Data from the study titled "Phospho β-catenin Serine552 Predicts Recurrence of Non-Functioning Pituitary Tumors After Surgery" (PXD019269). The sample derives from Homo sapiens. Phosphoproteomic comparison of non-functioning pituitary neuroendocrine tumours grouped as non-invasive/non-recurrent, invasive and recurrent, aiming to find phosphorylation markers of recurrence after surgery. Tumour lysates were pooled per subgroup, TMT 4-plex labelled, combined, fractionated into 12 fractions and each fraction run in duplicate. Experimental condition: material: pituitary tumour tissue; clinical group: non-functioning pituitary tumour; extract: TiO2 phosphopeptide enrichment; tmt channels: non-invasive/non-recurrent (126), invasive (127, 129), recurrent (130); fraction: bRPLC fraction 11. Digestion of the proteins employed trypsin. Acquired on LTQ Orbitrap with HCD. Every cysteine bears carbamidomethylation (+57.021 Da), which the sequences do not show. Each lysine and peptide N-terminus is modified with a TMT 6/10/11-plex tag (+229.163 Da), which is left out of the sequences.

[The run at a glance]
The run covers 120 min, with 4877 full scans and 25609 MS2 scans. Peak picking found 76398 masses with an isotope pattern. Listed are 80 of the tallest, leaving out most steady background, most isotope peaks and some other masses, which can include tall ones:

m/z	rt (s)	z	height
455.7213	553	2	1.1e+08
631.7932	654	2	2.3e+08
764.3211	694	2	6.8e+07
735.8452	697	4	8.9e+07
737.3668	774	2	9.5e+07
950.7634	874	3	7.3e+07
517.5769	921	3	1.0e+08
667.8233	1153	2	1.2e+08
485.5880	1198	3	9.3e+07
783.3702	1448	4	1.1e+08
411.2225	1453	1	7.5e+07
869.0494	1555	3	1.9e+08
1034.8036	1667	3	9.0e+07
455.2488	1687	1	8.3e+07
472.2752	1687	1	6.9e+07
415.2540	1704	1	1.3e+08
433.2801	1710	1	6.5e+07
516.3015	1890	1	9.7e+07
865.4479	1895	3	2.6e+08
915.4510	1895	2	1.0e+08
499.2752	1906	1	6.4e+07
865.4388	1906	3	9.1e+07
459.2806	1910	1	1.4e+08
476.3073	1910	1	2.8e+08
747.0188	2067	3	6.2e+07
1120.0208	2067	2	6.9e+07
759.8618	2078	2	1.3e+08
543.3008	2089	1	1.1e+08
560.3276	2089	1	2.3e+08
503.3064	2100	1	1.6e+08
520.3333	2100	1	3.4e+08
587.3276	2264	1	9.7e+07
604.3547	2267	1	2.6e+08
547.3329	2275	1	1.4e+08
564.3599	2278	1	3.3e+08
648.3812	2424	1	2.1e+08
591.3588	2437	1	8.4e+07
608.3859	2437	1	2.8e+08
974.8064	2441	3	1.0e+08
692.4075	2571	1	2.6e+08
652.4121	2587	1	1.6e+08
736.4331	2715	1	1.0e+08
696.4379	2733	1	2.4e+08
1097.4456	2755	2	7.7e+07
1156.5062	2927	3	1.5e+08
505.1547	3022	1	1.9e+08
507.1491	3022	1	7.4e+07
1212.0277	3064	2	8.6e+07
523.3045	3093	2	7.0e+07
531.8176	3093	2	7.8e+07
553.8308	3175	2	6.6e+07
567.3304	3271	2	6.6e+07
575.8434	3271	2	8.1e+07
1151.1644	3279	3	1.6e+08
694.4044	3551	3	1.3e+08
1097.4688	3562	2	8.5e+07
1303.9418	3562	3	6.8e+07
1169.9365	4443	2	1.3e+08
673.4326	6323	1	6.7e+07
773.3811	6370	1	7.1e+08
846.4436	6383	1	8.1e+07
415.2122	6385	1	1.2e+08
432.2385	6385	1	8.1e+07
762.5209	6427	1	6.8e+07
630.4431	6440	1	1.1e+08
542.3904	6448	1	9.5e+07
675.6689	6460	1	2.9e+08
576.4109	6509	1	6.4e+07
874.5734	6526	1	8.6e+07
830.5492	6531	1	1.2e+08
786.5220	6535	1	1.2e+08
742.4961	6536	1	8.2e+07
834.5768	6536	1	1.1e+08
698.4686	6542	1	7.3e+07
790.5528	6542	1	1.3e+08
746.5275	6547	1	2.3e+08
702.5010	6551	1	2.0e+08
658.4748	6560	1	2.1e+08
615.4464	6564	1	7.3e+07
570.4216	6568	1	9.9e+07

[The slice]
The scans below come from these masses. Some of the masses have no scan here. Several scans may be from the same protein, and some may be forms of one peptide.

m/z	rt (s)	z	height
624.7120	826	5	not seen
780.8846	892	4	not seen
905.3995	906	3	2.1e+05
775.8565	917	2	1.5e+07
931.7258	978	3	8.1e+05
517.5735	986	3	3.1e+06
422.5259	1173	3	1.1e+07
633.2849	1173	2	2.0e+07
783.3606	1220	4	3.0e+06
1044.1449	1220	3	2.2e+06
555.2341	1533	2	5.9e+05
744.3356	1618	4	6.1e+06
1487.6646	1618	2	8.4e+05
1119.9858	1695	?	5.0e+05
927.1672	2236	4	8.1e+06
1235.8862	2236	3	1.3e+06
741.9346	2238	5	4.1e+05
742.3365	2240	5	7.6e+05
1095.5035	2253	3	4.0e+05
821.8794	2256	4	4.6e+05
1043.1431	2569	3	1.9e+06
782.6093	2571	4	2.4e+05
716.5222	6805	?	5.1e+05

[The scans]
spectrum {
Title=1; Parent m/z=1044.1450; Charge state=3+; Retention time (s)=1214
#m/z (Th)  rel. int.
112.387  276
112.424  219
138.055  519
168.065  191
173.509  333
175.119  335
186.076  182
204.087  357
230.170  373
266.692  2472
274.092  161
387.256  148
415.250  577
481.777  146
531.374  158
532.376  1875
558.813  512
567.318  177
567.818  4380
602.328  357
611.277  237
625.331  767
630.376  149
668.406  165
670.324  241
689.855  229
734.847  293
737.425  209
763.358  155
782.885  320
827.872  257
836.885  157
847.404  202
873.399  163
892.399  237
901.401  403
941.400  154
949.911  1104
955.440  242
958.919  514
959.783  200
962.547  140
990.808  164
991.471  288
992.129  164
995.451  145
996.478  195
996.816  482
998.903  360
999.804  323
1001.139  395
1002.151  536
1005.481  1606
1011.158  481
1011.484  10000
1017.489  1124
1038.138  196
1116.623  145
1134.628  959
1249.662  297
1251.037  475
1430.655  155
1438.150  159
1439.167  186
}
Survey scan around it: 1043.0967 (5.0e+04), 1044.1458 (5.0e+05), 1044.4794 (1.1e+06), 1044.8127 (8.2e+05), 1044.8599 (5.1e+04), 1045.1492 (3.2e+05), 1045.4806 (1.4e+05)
Best hit: GQPRS[Phospho]QEESEEGEEDATSEVDKR - 98%
From: Secretogranin-1 (CHGB, P05060)
Matched peaks:
175.119 → y(1)
230.170 → intact tag
266.692 → y(2)^2+
387.256 → a(2)
415.250 → b(2)
481.777 → y(6)^2+
532.376 → y(2)
558.813 → y(8)-H2O^2+
567.818 → y(8)^2+
611.277 → b(8)^2+
625.331 → y(9)^2+
630.376 → y(3)-NH3
668.406 → b(4)
670.324 → b(10)-H3PO4^2+
689.855 → y(10)^2+
734.847 → b(11)-H3PO4^2+
737.425 → b(5)-H3PO4
763.358 → b(12)-H3PO4^2+
782.885 → y(12)^2+
827.872 → b(13)-H3PO4^2+
847.404 → y(13)^2+
892.399 → b(14)-H3PO4^2+
949.911 → b(15)-H3PO4^2+
955.440 → y(15)^2+
962.547 → y(6)
998.903 → b(15)^2+
1011.484 → p-H3PO4^3+
1038.138 → p-H2O^3+
1116.623 → y(8)-H2O
1134.628 → y(8)
1249.662 → y(9)
1251.037 → b(21)-H3PO4^2+

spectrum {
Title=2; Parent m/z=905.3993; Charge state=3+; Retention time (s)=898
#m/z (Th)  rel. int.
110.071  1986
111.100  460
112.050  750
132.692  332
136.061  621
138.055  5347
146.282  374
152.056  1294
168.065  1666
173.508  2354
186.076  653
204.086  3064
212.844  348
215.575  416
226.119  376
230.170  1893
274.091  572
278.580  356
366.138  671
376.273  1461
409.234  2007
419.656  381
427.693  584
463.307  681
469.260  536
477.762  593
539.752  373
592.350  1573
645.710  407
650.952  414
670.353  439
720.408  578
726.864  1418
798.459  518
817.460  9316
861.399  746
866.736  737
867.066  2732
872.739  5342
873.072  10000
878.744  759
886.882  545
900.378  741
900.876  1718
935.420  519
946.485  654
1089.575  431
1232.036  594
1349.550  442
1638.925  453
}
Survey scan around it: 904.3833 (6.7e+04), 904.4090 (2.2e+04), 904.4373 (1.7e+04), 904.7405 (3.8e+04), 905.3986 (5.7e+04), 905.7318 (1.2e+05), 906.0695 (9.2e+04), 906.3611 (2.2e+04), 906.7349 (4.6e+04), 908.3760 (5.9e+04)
Best hit: S[Phospho]SQESGEETGSQEN[Deamidated]HPQESK - 55%; S[Phospho]SQESGEETGSQ[Deamidated]ENHPQESK - 10%; S[Phospho]SQ[Deamidated]ESGEETGSQENHPQESK - 5%
From: Secretogranin-1 (CHGB, P05060), if the peptide is right
Matched peaks for the leading candidate:
110.071 → imm(H)
230.170 → intact tag
376.273 → y(1)
409.234 → y(5)^2+
463.307 → y(2)
477.762 → y(6)^2+
592.350 → y(3)
720.408 → y(4)
817.460 → y(5)
872.739 → p-H3PO4^3+
873.072 → p-H3PO4^3+ isotope
900.378 → b(15)-H3PO4^2+
935.420 → y(15)-NH3^2+

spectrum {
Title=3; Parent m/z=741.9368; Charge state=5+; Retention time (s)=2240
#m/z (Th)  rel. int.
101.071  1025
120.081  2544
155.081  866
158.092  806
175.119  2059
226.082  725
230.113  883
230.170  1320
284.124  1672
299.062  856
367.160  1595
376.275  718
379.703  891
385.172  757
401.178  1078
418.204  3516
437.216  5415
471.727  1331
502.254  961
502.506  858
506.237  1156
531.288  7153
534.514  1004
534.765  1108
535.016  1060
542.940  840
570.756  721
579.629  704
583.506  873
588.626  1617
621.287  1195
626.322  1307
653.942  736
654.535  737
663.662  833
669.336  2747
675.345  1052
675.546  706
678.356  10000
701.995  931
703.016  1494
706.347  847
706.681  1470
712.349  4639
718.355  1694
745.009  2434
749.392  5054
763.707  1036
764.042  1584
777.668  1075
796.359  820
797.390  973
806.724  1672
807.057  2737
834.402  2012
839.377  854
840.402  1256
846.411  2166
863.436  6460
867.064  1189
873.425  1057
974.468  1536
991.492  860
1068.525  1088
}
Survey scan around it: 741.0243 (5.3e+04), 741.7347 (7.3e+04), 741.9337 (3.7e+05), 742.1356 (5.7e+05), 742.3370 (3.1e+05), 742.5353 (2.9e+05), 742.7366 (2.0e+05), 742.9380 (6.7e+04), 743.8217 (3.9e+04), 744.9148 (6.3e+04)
Best hit: GERGEDS[Phospho]S[Phospho]EEKHLEEPGETQNAFLNER - 45%; GERGEDS[Phospho]SEEKHLEEPGET[Phospho]QNAFLNER - 45%
The site of the modification is ambiguous.
From: Secretogranin-1 (CHGB, P05060)
Matched peaks for the leading candidate:
101.071 → imm(Q)
120.081 → imm(F)
155.081 → int(PG)
158.092 → y(1)-NH3
175.119 → y(1)
230.113 → int(TQ)
230.170 → intact tag
284.124 → int(EPG)
379.703 → b(5)^2+
385.172 → int(PGET)
401.178 → y(3)-NH3
418.204 → y(3)
437.216 → b(6)^2+
471.727 → b(7)-H3PO4^2+
531.288 → y(4)
653.942 → b(12)^3+
678.356 → y(5)
749.392 → y(6)
777.668 → b(15)^3+
846.411 → y(7)-NH3
863.436 → y(7)
873.425 → b(6)
974.468 → y(8)-NH3
991.492 → y(8)

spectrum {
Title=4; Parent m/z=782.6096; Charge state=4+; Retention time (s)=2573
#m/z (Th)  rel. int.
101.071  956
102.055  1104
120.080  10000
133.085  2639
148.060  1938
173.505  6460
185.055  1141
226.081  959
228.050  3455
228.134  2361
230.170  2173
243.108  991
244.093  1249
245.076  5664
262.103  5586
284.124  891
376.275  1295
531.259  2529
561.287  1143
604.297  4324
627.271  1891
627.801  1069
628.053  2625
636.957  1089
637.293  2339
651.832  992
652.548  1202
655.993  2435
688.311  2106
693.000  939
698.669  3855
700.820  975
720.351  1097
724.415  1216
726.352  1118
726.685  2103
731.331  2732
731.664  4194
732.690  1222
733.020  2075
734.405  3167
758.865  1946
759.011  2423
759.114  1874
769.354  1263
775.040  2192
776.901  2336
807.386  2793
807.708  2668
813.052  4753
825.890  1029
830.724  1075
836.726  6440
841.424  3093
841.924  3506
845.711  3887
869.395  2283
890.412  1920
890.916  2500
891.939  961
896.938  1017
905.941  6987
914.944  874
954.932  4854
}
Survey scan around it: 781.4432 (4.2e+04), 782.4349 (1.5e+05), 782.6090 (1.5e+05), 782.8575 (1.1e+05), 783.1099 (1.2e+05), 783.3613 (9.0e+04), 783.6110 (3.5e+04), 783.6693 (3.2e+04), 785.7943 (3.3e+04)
Best hit: GEDS[Phospho]SEEKHLEEPGETQNAFLNE - 65%; GEDSS[Phospho]EEKHLEEPGETQNAFLNE - 35%
The site of the modification is ambiguous.
From: Secretogranin-1 (CHGB, P05060)
Matched peaks for the leading candidate:
101.071 → imm(Q)
102.055 → imm(E)
120.080 → imm(F)
148.060 → y(1)
228.134 → int(LN)
230.170 → intact tag
243.108 → int(QN)
244.093 → y(2)-H2O
245.076 → y(2)-NH3
262.103 → y(2)
284.124 → int(EPG)
531.259 → b(3)
627.271 → int(PGETQN)
636.957 → b(12)^3+
637.293 → b(12)^3+ isotope
651.832 → b(8)-H3PO4^2+
688.311 → b(14)^3+
700.820 → b(8)^2+
731.331 → b(15)^3+
731.664 → b(15)^3+ isotope
769.354 → b(9)^2+
776.901 → b(10)-H3PO4^2+
825.890 → b(10)^2+
841.424 → b(11)-H3PO4^2+
841.924 → b(11)-H3PO4^2+ isotope
845.711 → b(18)^3+
869.395 → b(19)^3+
890.412 → b(11)^2+
890.916 → b(11)^2+ isotope
905.941 → b(12)-H3PO4^2+
954.932 → b(12)^2+

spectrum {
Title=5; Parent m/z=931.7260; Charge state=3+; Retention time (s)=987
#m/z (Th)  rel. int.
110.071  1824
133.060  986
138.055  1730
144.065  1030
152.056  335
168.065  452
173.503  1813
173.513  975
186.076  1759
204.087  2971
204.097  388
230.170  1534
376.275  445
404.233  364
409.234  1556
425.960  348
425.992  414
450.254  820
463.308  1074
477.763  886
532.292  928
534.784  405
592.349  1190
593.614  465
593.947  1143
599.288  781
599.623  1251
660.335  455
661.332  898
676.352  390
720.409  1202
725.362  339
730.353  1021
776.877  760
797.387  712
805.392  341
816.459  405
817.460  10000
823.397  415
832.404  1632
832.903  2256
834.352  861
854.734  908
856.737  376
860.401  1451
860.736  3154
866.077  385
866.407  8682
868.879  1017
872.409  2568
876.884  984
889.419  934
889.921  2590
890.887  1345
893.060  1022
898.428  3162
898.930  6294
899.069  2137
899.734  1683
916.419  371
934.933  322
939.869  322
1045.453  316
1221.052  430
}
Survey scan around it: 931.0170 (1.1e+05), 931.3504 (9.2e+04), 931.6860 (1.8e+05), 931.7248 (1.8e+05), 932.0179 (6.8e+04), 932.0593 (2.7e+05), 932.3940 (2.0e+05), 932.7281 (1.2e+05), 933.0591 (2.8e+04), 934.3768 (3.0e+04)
Best hit: SSQES[Phospho]GEETGS[Phospho]QENHPQESK - 70%; SSQES[Phospho]GEET[Phospho]GSQENHPQESK - 30%
The site of the modification is ambiguous.
From: Secretogranin-1 (CHGB, P05060)
Matched peaks for the leading candidate:
110.071 → imm(H)
230.170 → intact tag
376.275 → y(1)
404.233 → b(2)
409.234 → y(5)^2+
463.308 → y(2)
477.763 → y(6)^2+
532.292 → b(3)
534.784 → y(7)^2+
592.349 → y(3)
661.332 → b(4)
720.409 → y(4)
730.353 → b(5)-H3PO4
776.877 → y(12)-H3PO4^2+
817.460 → y(5)
899.069 → p-H3PO4^3+
916.419 → b(7)-H3PO4
939.869 → b(15)-H3PO4^2+
1045.453 → b(8)-H3PO4

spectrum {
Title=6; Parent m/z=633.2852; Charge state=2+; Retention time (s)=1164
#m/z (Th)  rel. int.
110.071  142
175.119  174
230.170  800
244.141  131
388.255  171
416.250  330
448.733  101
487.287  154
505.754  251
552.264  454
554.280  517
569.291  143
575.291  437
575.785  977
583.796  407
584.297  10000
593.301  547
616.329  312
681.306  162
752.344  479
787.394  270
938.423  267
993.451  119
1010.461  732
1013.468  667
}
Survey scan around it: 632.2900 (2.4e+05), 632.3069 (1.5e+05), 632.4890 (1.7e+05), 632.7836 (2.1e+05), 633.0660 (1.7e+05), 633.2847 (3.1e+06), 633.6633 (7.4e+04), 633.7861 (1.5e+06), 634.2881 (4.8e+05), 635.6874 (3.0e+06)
Best hit: WAEGGGHS[Phospho]R - 99%
From: Secretogranin-1 (CHGB, P05060)
Matched peaks:
110.071 → imm(H)
175.119 → y(1)
230.170 → intact tag
244.141 → y(2)-H3PO4
388.255 → a(1)
416.250 → b(1)
487.287 → b(2)
552.264 → y(6)-H3PO4
584.297 → p-H3PO4^2+
616.329 → b(3)
681.306 → y(7)-H3PO4
752.344 → y(8)-H3PO4
787.394 → b(6)

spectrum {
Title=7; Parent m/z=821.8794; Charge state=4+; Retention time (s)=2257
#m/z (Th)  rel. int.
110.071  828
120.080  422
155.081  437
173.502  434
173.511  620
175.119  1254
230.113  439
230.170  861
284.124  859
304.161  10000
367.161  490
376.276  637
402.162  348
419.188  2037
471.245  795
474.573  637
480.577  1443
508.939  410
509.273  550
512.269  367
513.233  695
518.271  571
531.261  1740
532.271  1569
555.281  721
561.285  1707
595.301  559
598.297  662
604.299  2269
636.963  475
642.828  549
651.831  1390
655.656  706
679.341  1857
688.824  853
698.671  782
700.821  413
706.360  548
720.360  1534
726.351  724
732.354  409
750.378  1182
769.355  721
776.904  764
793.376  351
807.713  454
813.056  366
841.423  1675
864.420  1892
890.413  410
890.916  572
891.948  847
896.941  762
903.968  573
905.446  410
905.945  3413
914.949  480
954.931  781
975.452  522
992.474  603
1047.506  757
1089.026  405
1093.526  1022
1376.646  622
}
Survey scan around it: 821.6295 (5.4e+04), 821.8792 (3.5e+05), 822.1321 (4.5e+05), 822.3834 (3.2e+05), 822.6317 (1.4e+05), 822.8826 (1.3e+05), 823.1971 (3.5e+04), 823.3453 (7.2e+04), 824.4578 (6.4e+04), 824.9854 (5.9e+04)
Best hit: GEDSS[Phospho]EEKHLEEPGETQNAFLN[Deamidated]ER - 85%
From: Secretogranin-1 (CHGB, P05060)
Matched peaks:
110.071 → imm(H)
120.080 → imm(F)
155.081 → int(PG)
175.119 → y(1)
230.113 → int(TQ)
230.170 → intact tag
284.124 → int(EPG)
304.161 → y(2)
402.162 → y(3)-NH3
419.188 → y(3)
513.233 → b(9)^3+
531.261 → b(3)
532.271 → y(4)
636.963 → b(12)^3+
651.831 → b(8)-H3PO4^2+
679.341 → y(5)
688.824 → y(12)^2+
700.821 → b(8)^2+
720.360 → b(9)-H3PO4^2+
750.378 → y(6)
769.355 → b(9)^2+
776.904 → b(10)-H3PO4^2+
841.423 → b(11)-H3PO4^2+
864.420 → y(7)
890.413 → b(11)^2+
890.916 → b(11)^2+ isotope
905.945 → b(12)-H3PO4^2+
954.931 → b(12)^2+
975.452 → y(8)-NH3
992.474 → y(8)
1047.506 → b(15)-H3PO4^2+
1093.526 → y(9)
1376.646 → y(12)

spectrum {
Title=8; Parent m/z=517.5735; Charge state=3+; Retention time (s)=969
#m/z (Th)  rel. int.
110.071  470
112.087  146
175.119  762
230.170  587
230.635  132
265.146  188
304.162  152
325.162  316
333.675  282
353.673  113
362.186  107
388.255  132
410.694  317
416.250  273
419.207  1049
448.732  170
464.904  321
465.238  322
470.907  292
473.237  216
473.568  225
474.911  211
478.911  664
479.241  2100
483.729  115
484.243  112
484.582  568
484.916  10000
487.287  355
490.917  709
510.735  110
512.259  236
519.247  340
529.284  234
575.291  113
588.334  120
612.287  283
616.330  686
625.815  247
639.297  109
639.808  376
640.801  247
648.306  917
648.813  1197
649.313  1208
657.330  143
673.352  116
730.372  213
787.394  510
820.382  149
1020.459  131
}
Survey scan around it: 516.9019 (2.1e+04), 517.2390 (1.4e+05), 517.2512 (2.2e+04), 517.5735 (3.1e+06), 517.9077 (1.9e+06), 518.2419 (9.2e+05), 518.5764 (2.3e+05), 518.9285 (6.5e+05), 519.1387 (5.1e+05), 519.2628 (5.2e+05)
Compared with scan 6, this peptide measures about 285.14 Da heavier. Recurring here: scan 6's b(1), b(2), b(3), b(6) and y(1).
Best hit: WAEGGGHS[Phospho]RER - 99%
From: Secretogranin-1 (CHGB, P05060)
Matched peaks:
110.071 → imm(H)
112.087 → imm(R-NH3)
175.119 → y(1)
230.170 → intact tag
230.635 → y(3)^2+
265.146 → y(4)-H3PO4^2+
304.162 → y(2)
333.675 → y(5)-H3PO4^2+
362.186 → y(6)-H3PO4^2+
388.255 → a(1)
416.250 → b(1)
419.207 → y(8)-H3PO4^2+
483.729 → y(9)-H3PO4^2+
484.916 → p-H3PO4^3+
487.287 → b(2)
519.247 → y(10)-H3PO4^2+
529.284 → y(4)-H3PO4
575.291 → b(9)-H3PO4^2+
588.334 → a(3)
616.330 → b(3)
639.808 → b(10)-H3PO4^2+
673.352 → b(4)
730.372 → b(5)
787.394 → b(6)

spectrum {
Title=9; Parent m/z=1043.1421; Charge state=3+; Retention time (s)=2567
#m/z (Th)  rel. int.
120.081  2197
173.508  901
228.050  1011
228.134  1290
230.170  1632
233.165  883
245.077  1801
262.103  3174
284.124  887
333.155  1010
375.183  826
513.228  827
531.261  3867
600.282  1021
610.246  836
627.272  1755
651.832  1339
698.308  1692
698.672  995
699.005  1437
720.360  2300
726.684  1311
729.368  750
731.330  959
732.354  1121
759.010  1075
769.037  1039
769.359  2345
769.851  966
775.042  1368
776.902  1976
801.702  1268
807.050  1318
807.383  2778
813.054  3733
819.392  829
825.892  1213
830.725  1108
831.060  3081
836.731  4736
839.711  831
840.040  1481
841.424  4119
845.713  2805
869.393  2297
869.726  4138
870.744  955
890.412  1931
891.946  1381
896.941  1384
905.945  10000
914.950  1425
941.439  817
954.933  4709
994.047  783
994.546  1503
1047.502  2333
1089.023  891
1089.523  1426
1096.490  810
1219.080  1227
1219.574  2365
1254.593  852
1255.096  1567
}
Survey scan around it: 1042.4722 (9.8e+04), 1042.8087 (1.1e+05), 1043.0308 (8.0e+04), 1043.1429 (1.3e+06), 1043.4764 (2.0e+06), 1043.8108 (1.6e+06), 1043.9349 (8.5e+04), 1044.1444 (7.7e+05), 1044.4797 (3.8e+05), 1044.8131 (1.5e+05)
Compared with scan 7, the neutral mass is about 157.08 Da lighter. The peaks in common include scan 7's b(3), b(11)^2+ and b(12)^2+. Shifted by that mass: scan 7's y(3) to 262.103 (y(2) here), y(4) to 375.183 (y(3) here).
Best hit: GEDS[Phospho]SEEKHLEEPGETQNAFLNE - 60%; GEDSS[Phospho]EEKHLEEPGETQNAFLNE - 40%
The site of the modification is ambiguous.
From: Secretogranin-1 (CHGB, P05060)
Matched peaks for the leading candidate:
120.081 → imm(F)
228.134 → int(LN)
230.170 → intact tag
245.077 → y(2)-NH3
262.103 → y(2)
284.124 → int(EPG)
333.155 → int(NAF)
375.183 → y(3)
513.228 → int(PGETQ)
531.261 → b(3)
600.282 → b(4)-H3PO4
627.272 → int(PGETQN)
651.832 → b(8)-H3PO4^2+
720.360 → b(9)-H3PO4^2+
776.902 → b(10)-H3PO4^2+
825.892 → b(10)^2+
841.424 → b(11)-H3PO4^2+
890.412 → b(11)^2+
905.945 → b(12)-H3PO4^2+
954.933 → b(12)^2+
1047.502 → b(15)-H3PO4^2+
1096.490 → b(15)^2+
1219.080 → b(18)-H3PO4^2+
1219.574 → b(18)-H3PO4^2+ isotope
1254.593 → b(19)-H3PO4^2+
1255.096 → b(19)-H3PO4^2+ isotope

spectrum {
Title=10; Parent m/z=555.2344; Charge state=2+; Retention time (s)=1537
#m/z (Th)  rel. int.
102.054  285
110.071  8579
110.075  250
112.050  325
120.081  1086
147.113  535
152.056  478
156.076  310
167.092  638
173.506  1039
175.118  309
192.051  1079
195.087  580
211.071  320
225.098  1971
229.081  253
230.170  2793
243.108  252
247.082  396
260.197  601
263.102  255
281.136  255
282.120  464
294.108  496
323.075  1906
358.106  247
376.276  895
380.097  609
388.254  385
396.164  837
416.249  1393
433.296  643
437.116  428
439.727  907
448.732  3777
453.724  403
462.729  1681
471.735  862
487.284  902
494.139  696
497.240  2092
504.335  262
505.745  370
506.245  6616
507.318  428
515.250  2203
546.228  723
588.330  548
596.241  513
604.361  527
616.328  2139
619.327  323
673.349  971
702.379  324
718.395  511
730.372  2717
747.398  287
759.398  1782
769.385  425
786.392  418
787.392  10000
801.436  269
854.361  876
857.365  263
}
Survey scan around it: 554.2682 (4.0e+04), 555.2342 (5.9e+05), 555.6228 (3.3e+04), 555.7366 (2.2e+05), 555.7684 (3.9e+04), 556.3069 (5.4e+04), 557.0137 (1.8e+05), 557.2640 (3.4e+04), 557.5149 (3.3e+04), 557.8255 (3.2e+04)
Against scan 6, this peptide measures about 156.10 Da lighter. Recurring here: scan 6's b(1), b(2), b(3) and b(6).
Best hit: WAEGGGHS[Phospho] - 99%
From: Secretogranin-1 (CHGB, P05060)
Matched peaks:
102.054 → imm(E)
110.071 → imm(H)
167.092 → int(GH-CO)
195.087 → int(GH)
225.098 → y(2)-H3PO4
230.170 → intact tag
263.102 → y(6)-H3PO4^2+
282.120 → y(3)-H3PO4
323.075 → y(2)
380.097 → y(3)
388.254 → a(1)
396.164 → y(5)-H3PO4
416.249 → b(1)
437.116 → y(4)
453.724 → b(7)-H2O^2+
462.729 → b(7)^2+
487.284 → b(2)
494.139 → y(5)
506.245 → p-H3PO4^2+
546.228 → p-H2O^2+
588.330 → a(3)
596.241 → y(7)-H3PO4
616.328 → b(3)
673.349 → b(4)
702.379 → a(5)
730.372 → b(5)
759.398 → a(6)
769.385 → b(6)-H2O
787.392 → b(6)

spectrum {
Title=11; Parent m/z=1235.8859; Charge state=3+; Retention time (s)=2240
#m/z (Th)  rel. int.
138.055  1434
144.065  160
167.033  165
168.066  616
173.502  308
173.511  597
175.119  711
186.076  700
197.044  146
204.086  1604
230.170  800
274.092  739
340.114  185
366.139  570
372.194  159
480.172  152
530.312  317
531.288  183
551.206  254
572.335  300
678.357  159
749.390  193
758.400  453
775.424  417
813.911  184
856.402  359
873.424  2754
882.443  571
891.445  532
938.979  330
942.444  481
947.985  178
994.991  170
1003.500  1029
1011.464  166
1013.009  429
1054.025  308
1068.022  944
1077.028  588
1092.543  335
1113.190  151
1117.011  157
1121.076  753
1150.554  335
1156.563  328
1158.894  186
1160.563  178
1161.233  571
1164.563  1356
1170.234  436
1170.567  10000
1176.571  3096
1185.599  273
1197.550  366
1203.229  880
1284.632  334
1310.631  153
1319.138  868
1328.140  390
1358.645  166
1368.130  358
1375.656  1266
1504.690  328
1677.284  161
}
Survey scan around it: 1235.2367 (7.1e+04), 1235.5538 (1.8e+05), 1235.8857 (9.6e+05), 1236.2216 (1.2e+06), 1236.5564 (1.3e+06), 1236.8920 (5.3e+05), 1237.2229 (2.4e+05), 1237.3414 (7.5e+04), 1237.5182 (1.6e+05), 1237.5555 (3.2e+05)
Best hit: GERGEDS[Phospho]S[Phospho]EEKHLEEPGETQNAFLNER - 99%
From: Secretogranin-1 (CHGB, P05060)
Matched peaks:
175.119 → y(1)
230.170 → intact tag
531.288 → y(4)
572.335 → b(3)
678.357 → y(5)
749.390 → y(6)
758.400 → b(5)
856.402 → b(6)-NH3
873.424 → b(6)
942.444 → y(16)^2+
1092.543 → y(9)
1117.011 → b(15)-H3PO4^2+
1121.076 → y(17)^2+
1185.599 → y(18)^2+
1203.229 → p-H3PO4^3+
1284.632 → y(20)-H3PO4^2+
1358.645 → y(12)-NH3
1368.130 → y(21)-H3PO4^2+
1375.656 → y(12)
1504.690 → y(13)

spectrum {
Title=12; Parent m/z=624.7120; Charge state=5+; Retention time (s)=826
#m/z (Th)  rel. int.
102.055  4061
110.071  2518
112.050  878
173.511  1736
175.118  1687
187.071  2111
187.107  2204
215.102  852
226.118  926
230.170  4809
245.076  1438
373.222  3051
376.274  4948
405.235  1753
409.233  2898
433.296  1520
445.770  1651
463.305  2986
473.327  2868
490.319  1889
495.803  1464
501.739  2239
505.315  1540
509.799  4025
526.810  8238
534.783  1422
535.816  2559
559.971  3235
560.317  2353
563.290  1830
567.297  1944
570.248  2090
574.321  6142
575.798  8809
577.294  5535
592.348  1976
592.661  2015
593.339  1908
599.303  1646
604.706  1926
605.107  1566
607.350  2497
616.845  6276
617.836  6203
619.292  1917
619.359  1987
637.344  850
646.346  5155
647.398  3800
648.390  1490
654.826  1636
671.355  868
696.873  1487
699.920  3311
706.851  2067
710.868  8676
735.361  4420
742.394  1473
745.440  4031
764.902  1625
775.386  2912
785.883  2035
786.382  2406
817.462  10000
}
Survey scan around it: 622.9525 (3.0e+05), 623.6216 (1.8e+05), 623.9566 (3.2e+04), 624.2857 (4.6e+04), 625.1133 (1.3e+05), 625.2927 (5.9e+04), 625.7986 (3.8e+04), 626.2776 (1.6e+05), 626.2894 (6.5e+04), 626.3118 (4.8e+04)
Best hit: EKSSQESGEETGSQENHPQESK - 99%
From: Secretogranin-1 (CHGB, P05060)
Matched peaks:
102.055 → imm(E)
110.071 → imm(H)
230.170 → intact tag
376.274 → y(1)
409.233 → y(5)^2+
445.770 → b(4)^2+
463.305 → y(2)
509.799 → b(5)^2+
534.783 → y(7)^2+
574.321 → b(6)^2+
592.348 → y(3)
599.303 → y(8)^2+
617.836 → b(7)^2+
637.344 → b(8)-H2O^2+
646.346 → b(8)^2+
654.826 → y(9)-NH3^2+
706.851 → y(10)^2+
710.868 → b(9)^2+
735.361 → y(11)^2+
775.386 → b(10)^2+
785.883 → y(12)^2+
786.382 → y(12)^2+ isotope
817.462 → y(5)

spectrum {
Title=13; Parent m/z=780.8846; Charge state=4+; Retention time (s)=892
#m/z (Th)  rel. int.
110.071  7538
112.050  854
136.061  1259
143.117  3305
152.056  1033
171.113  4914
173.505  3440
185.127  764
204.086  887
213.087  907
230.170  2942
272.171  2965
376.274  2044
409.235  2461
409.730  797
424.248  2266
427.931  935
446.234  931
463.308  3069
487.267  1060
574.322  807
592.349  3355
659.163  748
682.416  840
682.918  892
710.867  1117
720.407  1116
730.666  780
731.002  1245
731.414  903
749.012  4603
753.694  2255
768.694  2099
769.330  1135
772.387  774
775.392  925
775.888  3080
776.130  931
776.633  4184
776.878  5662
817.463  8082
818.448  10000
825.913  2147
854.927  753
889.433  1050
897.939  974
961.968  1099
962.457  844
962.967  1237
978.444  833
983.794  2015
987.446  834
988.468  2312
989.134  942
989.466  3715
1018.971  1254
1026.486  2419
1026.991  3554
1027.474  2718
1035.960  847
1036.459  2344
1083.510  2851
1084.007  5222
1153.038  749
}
Against scan 12, this peptide measures about 0.99 Da heavier. Shared peaks include scan 12's b(6)^2+, b(9)^2+, b(10)^2+, y(1), y(2), y(3), y(5) and y(5)^2+.
Best hit: EKSSQESGEETGSQEN[Deamidated]HPQESK - 80%; EKSSQESGEETGSQ[Deamidated]ENHPQESK - 10%
The site of the modification is ambiguous.
From: Secretogranin-1 (CHGB, P05060)
Matched peaks for the leading candidate:
110.071 → imm(H)
230.170 → intact tag
376.274 → y(1)
409.235 → y(5)^2+
463.308 → y(2)
574.322 → b(6)^2+
592.349 → y(3)
710.867 → b(9)^2+
720.407 → y(4)
768.694 → b(17)^3+
775.392 → b(10)^2+
776.633 → p-NH3^4+
776.878 → p-NH3^4+ isotope
817.463 → y(5)
825.913 → b(11)^2+
889.433 → b(13)-NH3^2+
897.939 → b(13)^2+
961.968 → b(14)^2+
978.444 → y(16)-H2O^2+
987.446 → y(16)^2+
1026.486 → b(15)^2+
1026.991 → b(15)^2+ isotope
1084.007 → b(16)^2+

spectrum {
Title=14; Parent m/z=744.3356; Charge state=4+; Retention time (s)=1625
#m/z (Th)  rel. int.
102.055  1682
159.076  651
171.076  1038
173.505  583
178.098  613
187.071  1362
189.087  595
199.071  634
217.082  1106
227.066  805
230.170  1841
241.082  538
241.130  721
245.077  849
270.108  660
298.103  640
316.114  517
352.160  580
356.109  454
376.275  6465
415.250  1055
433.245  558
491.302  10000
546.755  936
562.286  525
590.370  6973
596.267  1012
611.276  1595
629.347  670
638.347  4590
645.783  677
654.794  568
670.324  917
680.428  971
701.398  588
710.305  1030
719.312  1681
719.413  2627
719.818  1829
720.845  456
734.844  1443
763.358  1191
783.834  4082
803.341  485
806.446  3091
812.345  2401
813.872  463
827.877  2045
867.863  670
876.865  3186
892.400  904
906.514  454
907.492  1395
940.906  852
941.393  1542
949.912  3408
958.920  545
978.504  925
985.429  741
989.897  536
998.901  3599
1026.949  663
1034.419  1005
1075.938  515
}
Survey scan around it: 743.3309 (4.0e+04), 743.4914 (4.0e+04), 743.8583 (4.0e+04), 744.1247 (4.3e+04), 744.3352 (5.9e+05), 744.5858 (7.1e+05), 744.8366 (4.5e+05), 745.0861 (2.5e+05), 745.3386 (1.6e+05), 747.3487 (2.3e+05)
Compared with scan 1, the neutral mass is about 156.10 Da lighter. The peaks in common include that scan's b(2), b(8)^2+ and b(15)^2+. Shifted by that mass: that scan's y(2) to 376.275 (y(1) here), y(6) to 806.446 (y(5) here).
Best hit: GQPRS[Phospho]QEESEEGEEDATSEVDK - 99%
From: Secretogranin-1 (CHGB, P05060)
Matched peaks:
102.055 → imm(E)
159.076 → int(EG-CO)
171.076 → int(TS-H2O)
187.071 → int(EG)
189.087 → int(TS)
199.071 → int(ES-H2O)
217.082 → int(ES)
227.066 → int(ED-H2O)
230.170 → intact tag
245.077 → int(ED)
298.103 → int(EEG-H2O)
316.114 → int(EEG)
376.275 → y(1)
415.250 → b(2)
433.245 → b(6)-H3PO4^2+
491.302 → y(2)
546.755 → b(7)^2+
562.286 → b(8)-H3PO4^2+
590.370 → y(3)
611.276 → b(8)^2+
645.783 → b(9)-H2O^2+
654.794 → b(9)^2+
670.324 → b(10)-H3PO4^2+
701.398 → y(4)-H2O
710.305 → b(10)-H2O^2+
719.312 → b(10)^2+
719.413 → y(4)
719.818 → b(10)^2+ isotope
734.844 → b(11)-H3PO4^2+
763.358 → b(12)-H3PO4^2+
783.834 → b(11)^2+
803.341 → b(12)-H2O^2+
806.446 → y(5)
812.345 → b(12)^2+
827.877 → b(13)-H3PO4^2+
867.863 → b(13)-H2O^2+
876.865 → b(13)^2+
892.400 → b(14)-H3PO4^2+
907.492 → y(6)
941.393 → b(14)^2+
949.912 → b(15)-H3PO4^2+
985.429 → b(16)-H3PO4^2+
989.897 → b(15)-H2O^2+
998.901 → b(15)^2+
1034.419 → b(16)^2+
1075.938 → b(17)-H2O^2+

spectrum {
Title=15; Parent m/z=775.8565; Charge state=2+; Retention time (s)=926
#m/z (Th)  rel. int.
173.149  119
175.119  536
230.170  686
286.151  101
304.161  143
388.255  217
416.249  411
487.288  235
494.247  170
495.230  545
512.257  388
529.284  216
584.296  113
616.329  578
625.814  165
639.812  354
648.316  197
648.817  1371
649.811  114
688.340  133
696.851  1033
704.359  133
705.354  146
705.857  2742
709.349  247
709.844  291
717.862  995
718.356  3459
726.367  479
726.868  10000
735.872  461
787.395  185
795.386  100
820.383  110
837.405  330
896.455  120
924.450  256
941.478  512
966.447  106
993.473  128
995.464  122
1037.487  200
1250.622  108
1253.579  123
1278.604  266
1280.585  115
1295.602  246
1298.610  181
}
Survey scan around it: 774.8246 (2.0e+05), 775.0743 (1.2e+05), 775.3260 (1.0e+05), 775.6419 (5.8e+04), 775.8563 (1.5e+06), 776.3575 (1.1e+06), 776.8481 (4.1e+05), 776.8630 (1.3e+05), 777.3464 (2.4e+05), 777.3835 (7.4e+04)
Same neutral mass as scan 8, at another charge. The peaks in common include scan 8's b(1), b(2), b(3), b(6), y(1) and y(2).
Best hit: WAEGGGHS[Phospho]RER - 99%
From: Secretogranin-1 (CHGB, P05060)
Matched peaks:
175.119 → y(1)
230.170 → intact tag
286.151 → y(2)-H2O
304.161 → y(2)
388.255 → a(1)
416.249 → b(1)
487.288 → b(2)
529.284 → y(4)-H3PO4
616.329 → b(3)
639.812 → b(10)-H3PO4^2+
726.868 → p-H3PO4^2+
787.395 → b(6)
837.405 → y(8)-H3PO4
896.455 → a(7)
924.450 → b(7)
966.447 → y(9)-H3PO4
993.473 → b(8)-H3PO4
1037.487 → y(10)-H3PO4

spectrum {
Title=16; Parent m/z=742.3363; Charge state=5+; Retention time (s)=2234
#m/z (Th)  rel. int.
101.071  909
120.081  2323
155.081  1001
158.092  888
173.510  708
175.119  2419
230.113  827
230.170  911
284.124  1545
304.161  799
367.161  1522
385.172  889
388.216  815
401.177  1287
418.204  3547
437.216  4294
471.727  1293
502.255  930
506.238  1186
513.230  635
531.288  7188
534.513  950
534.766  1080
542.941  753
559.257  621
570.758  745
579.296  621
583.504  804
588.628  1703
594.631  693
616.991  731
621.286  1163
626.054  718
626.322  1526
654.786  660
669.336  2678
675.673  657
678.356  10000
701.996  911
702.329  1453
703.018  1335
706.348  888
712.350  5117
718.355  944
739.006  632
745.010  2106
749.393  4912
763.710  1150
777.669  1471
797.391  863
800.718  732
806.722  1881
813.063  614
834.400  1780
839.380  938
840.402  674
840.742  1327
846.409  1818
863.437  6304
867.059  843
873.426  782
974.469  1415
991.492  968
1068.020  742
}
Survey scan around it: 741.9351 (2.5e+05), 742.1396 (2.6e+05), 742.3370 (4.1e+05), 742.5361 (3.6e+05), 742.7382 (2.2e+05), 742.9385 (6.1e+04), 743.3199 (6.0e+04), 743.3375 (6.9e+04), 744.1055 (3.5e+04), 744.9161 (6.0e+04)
Best hit: GERGEDS[Phospho]SEEKHLEEPGET[Phospho]QNAFLNER via the M+2 peak - 50%; GERGEDS[Phospho]S[Phospho]EEKHLEEPGETQNAFLNER via the M+2 peak - 40%
The site of the modification is ambiguous.
From: Secretogranin-1 (CHGB, P05060)
Matched peaks for the leading candidate:
101.071 → imm(Q)
120.081 → imm(F)
155.081 → int(PG)
158.092 → y(1)-NH3
175.119 → y(1)
230.170 → intact tag
284.124 → int(EPG)
304.161 → y(2)
401.177 → y(3)-NH3
418.204 → y(3)
437.216 → b(6)^2+
471.727 → b(7)-H3PO4^2+
531.288 → y(4)
678.356 → y(5)
749.393 → y(6)
846.409 → y(7)-NH3
863.437 → y(7)
873.426 → b(6)
974.469 → y(8)-NH3
991.492 → y(8)

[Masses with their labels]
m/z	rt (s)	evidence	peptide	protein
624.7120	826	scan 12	EKSSQESGEETGSQENHPQESK	CHGB
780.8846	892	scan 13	EKSSQESGEETGSQEN[Deamidated]HPQESK (site uncertain)	CHGB
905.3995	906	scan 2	S[Phospho]SQESGEETGSQEN[Deamidated]HPQESK (uncertain)	CHGB, if the peptide is right
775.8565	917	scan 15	WAEGGGHS[Phospho]RER	CHGB
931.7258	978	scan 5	SSQES[Phospho]GEETGS[Phospho]QENHPQESK (site uncertain)	CHGB
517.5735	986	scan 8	WAEGGGHS[Phospho]RER	CHGB
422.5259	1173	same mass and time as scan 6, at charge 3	WAEGGGHS[Phospho]R	CHGB
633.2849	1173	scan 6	WAEGGGHS[Phospho]R	CHGB
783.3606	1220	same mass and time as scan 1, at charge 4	GQPRS[Phospho]QEESEEGEEDATSEVDKR	CHGB
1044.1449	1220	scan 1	GQPRS[Phospho]QEESEEGEEDATSEVDKR	CHGB
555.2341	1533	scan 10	WAEGGGHS[Phospho]	CHGB
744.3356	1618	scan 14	GQPRS[Phospho]QEESEEGEEDATSEVDK	CHGB
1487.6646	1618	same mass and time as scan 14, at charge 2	GQPRS[Phospho]QEESEEGEEDATSEVDK	CHGB
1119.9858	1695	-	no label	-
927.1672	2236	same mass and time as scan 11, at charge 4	GERGEDS[Phospho]S[Phospho]EEKHLEEPGETQNAFLNER	CHGB
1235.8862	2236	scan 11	GERGEDS[Phospho]S[Phospho]EEKHLEEPGETQNAFLNER	CHGB
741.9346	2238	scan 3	GERGEDS[Phospho]S[Phospho]EEKHLEEPGETQNAFLNER (site uncertain)	CHGB
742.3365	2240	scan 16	GERGEDS[Phospho]SEEKHLEEPGET[Phospho]QNAFLNER via the M+2 peak (site uncertain)	CHGB
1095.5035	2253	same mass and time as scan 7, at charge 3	GEDSS[Phospho]EEKHLEEPGETQNAFLN[Deamidated]ER	CHGB
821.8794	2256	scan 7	GEDSS[Phospho]EEKHLEEPGETQNAFLN[Deamidated]ER	CHGB
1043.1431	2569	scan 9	GEDS[Phospho]SEEKHLEEPGETQNAFLNE (site uncertain)	CHGB
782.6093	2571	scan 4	GEDS[Phospho]SEEKHLEEPGETQNAFLNE (site uncertain)	CHGB
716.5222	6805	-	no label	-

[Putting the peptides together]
- Scans 1, 3, 4, 5, 6, 7, 8, 9, 10, 11, 12, 13, 14, 15 and 16: 10 peptides of Secretogranin-1 (CHGB, P05060). These scans cover residues 123-133, 176-202 and 233-277 of its 677 residues. Scan 2 may belong here too.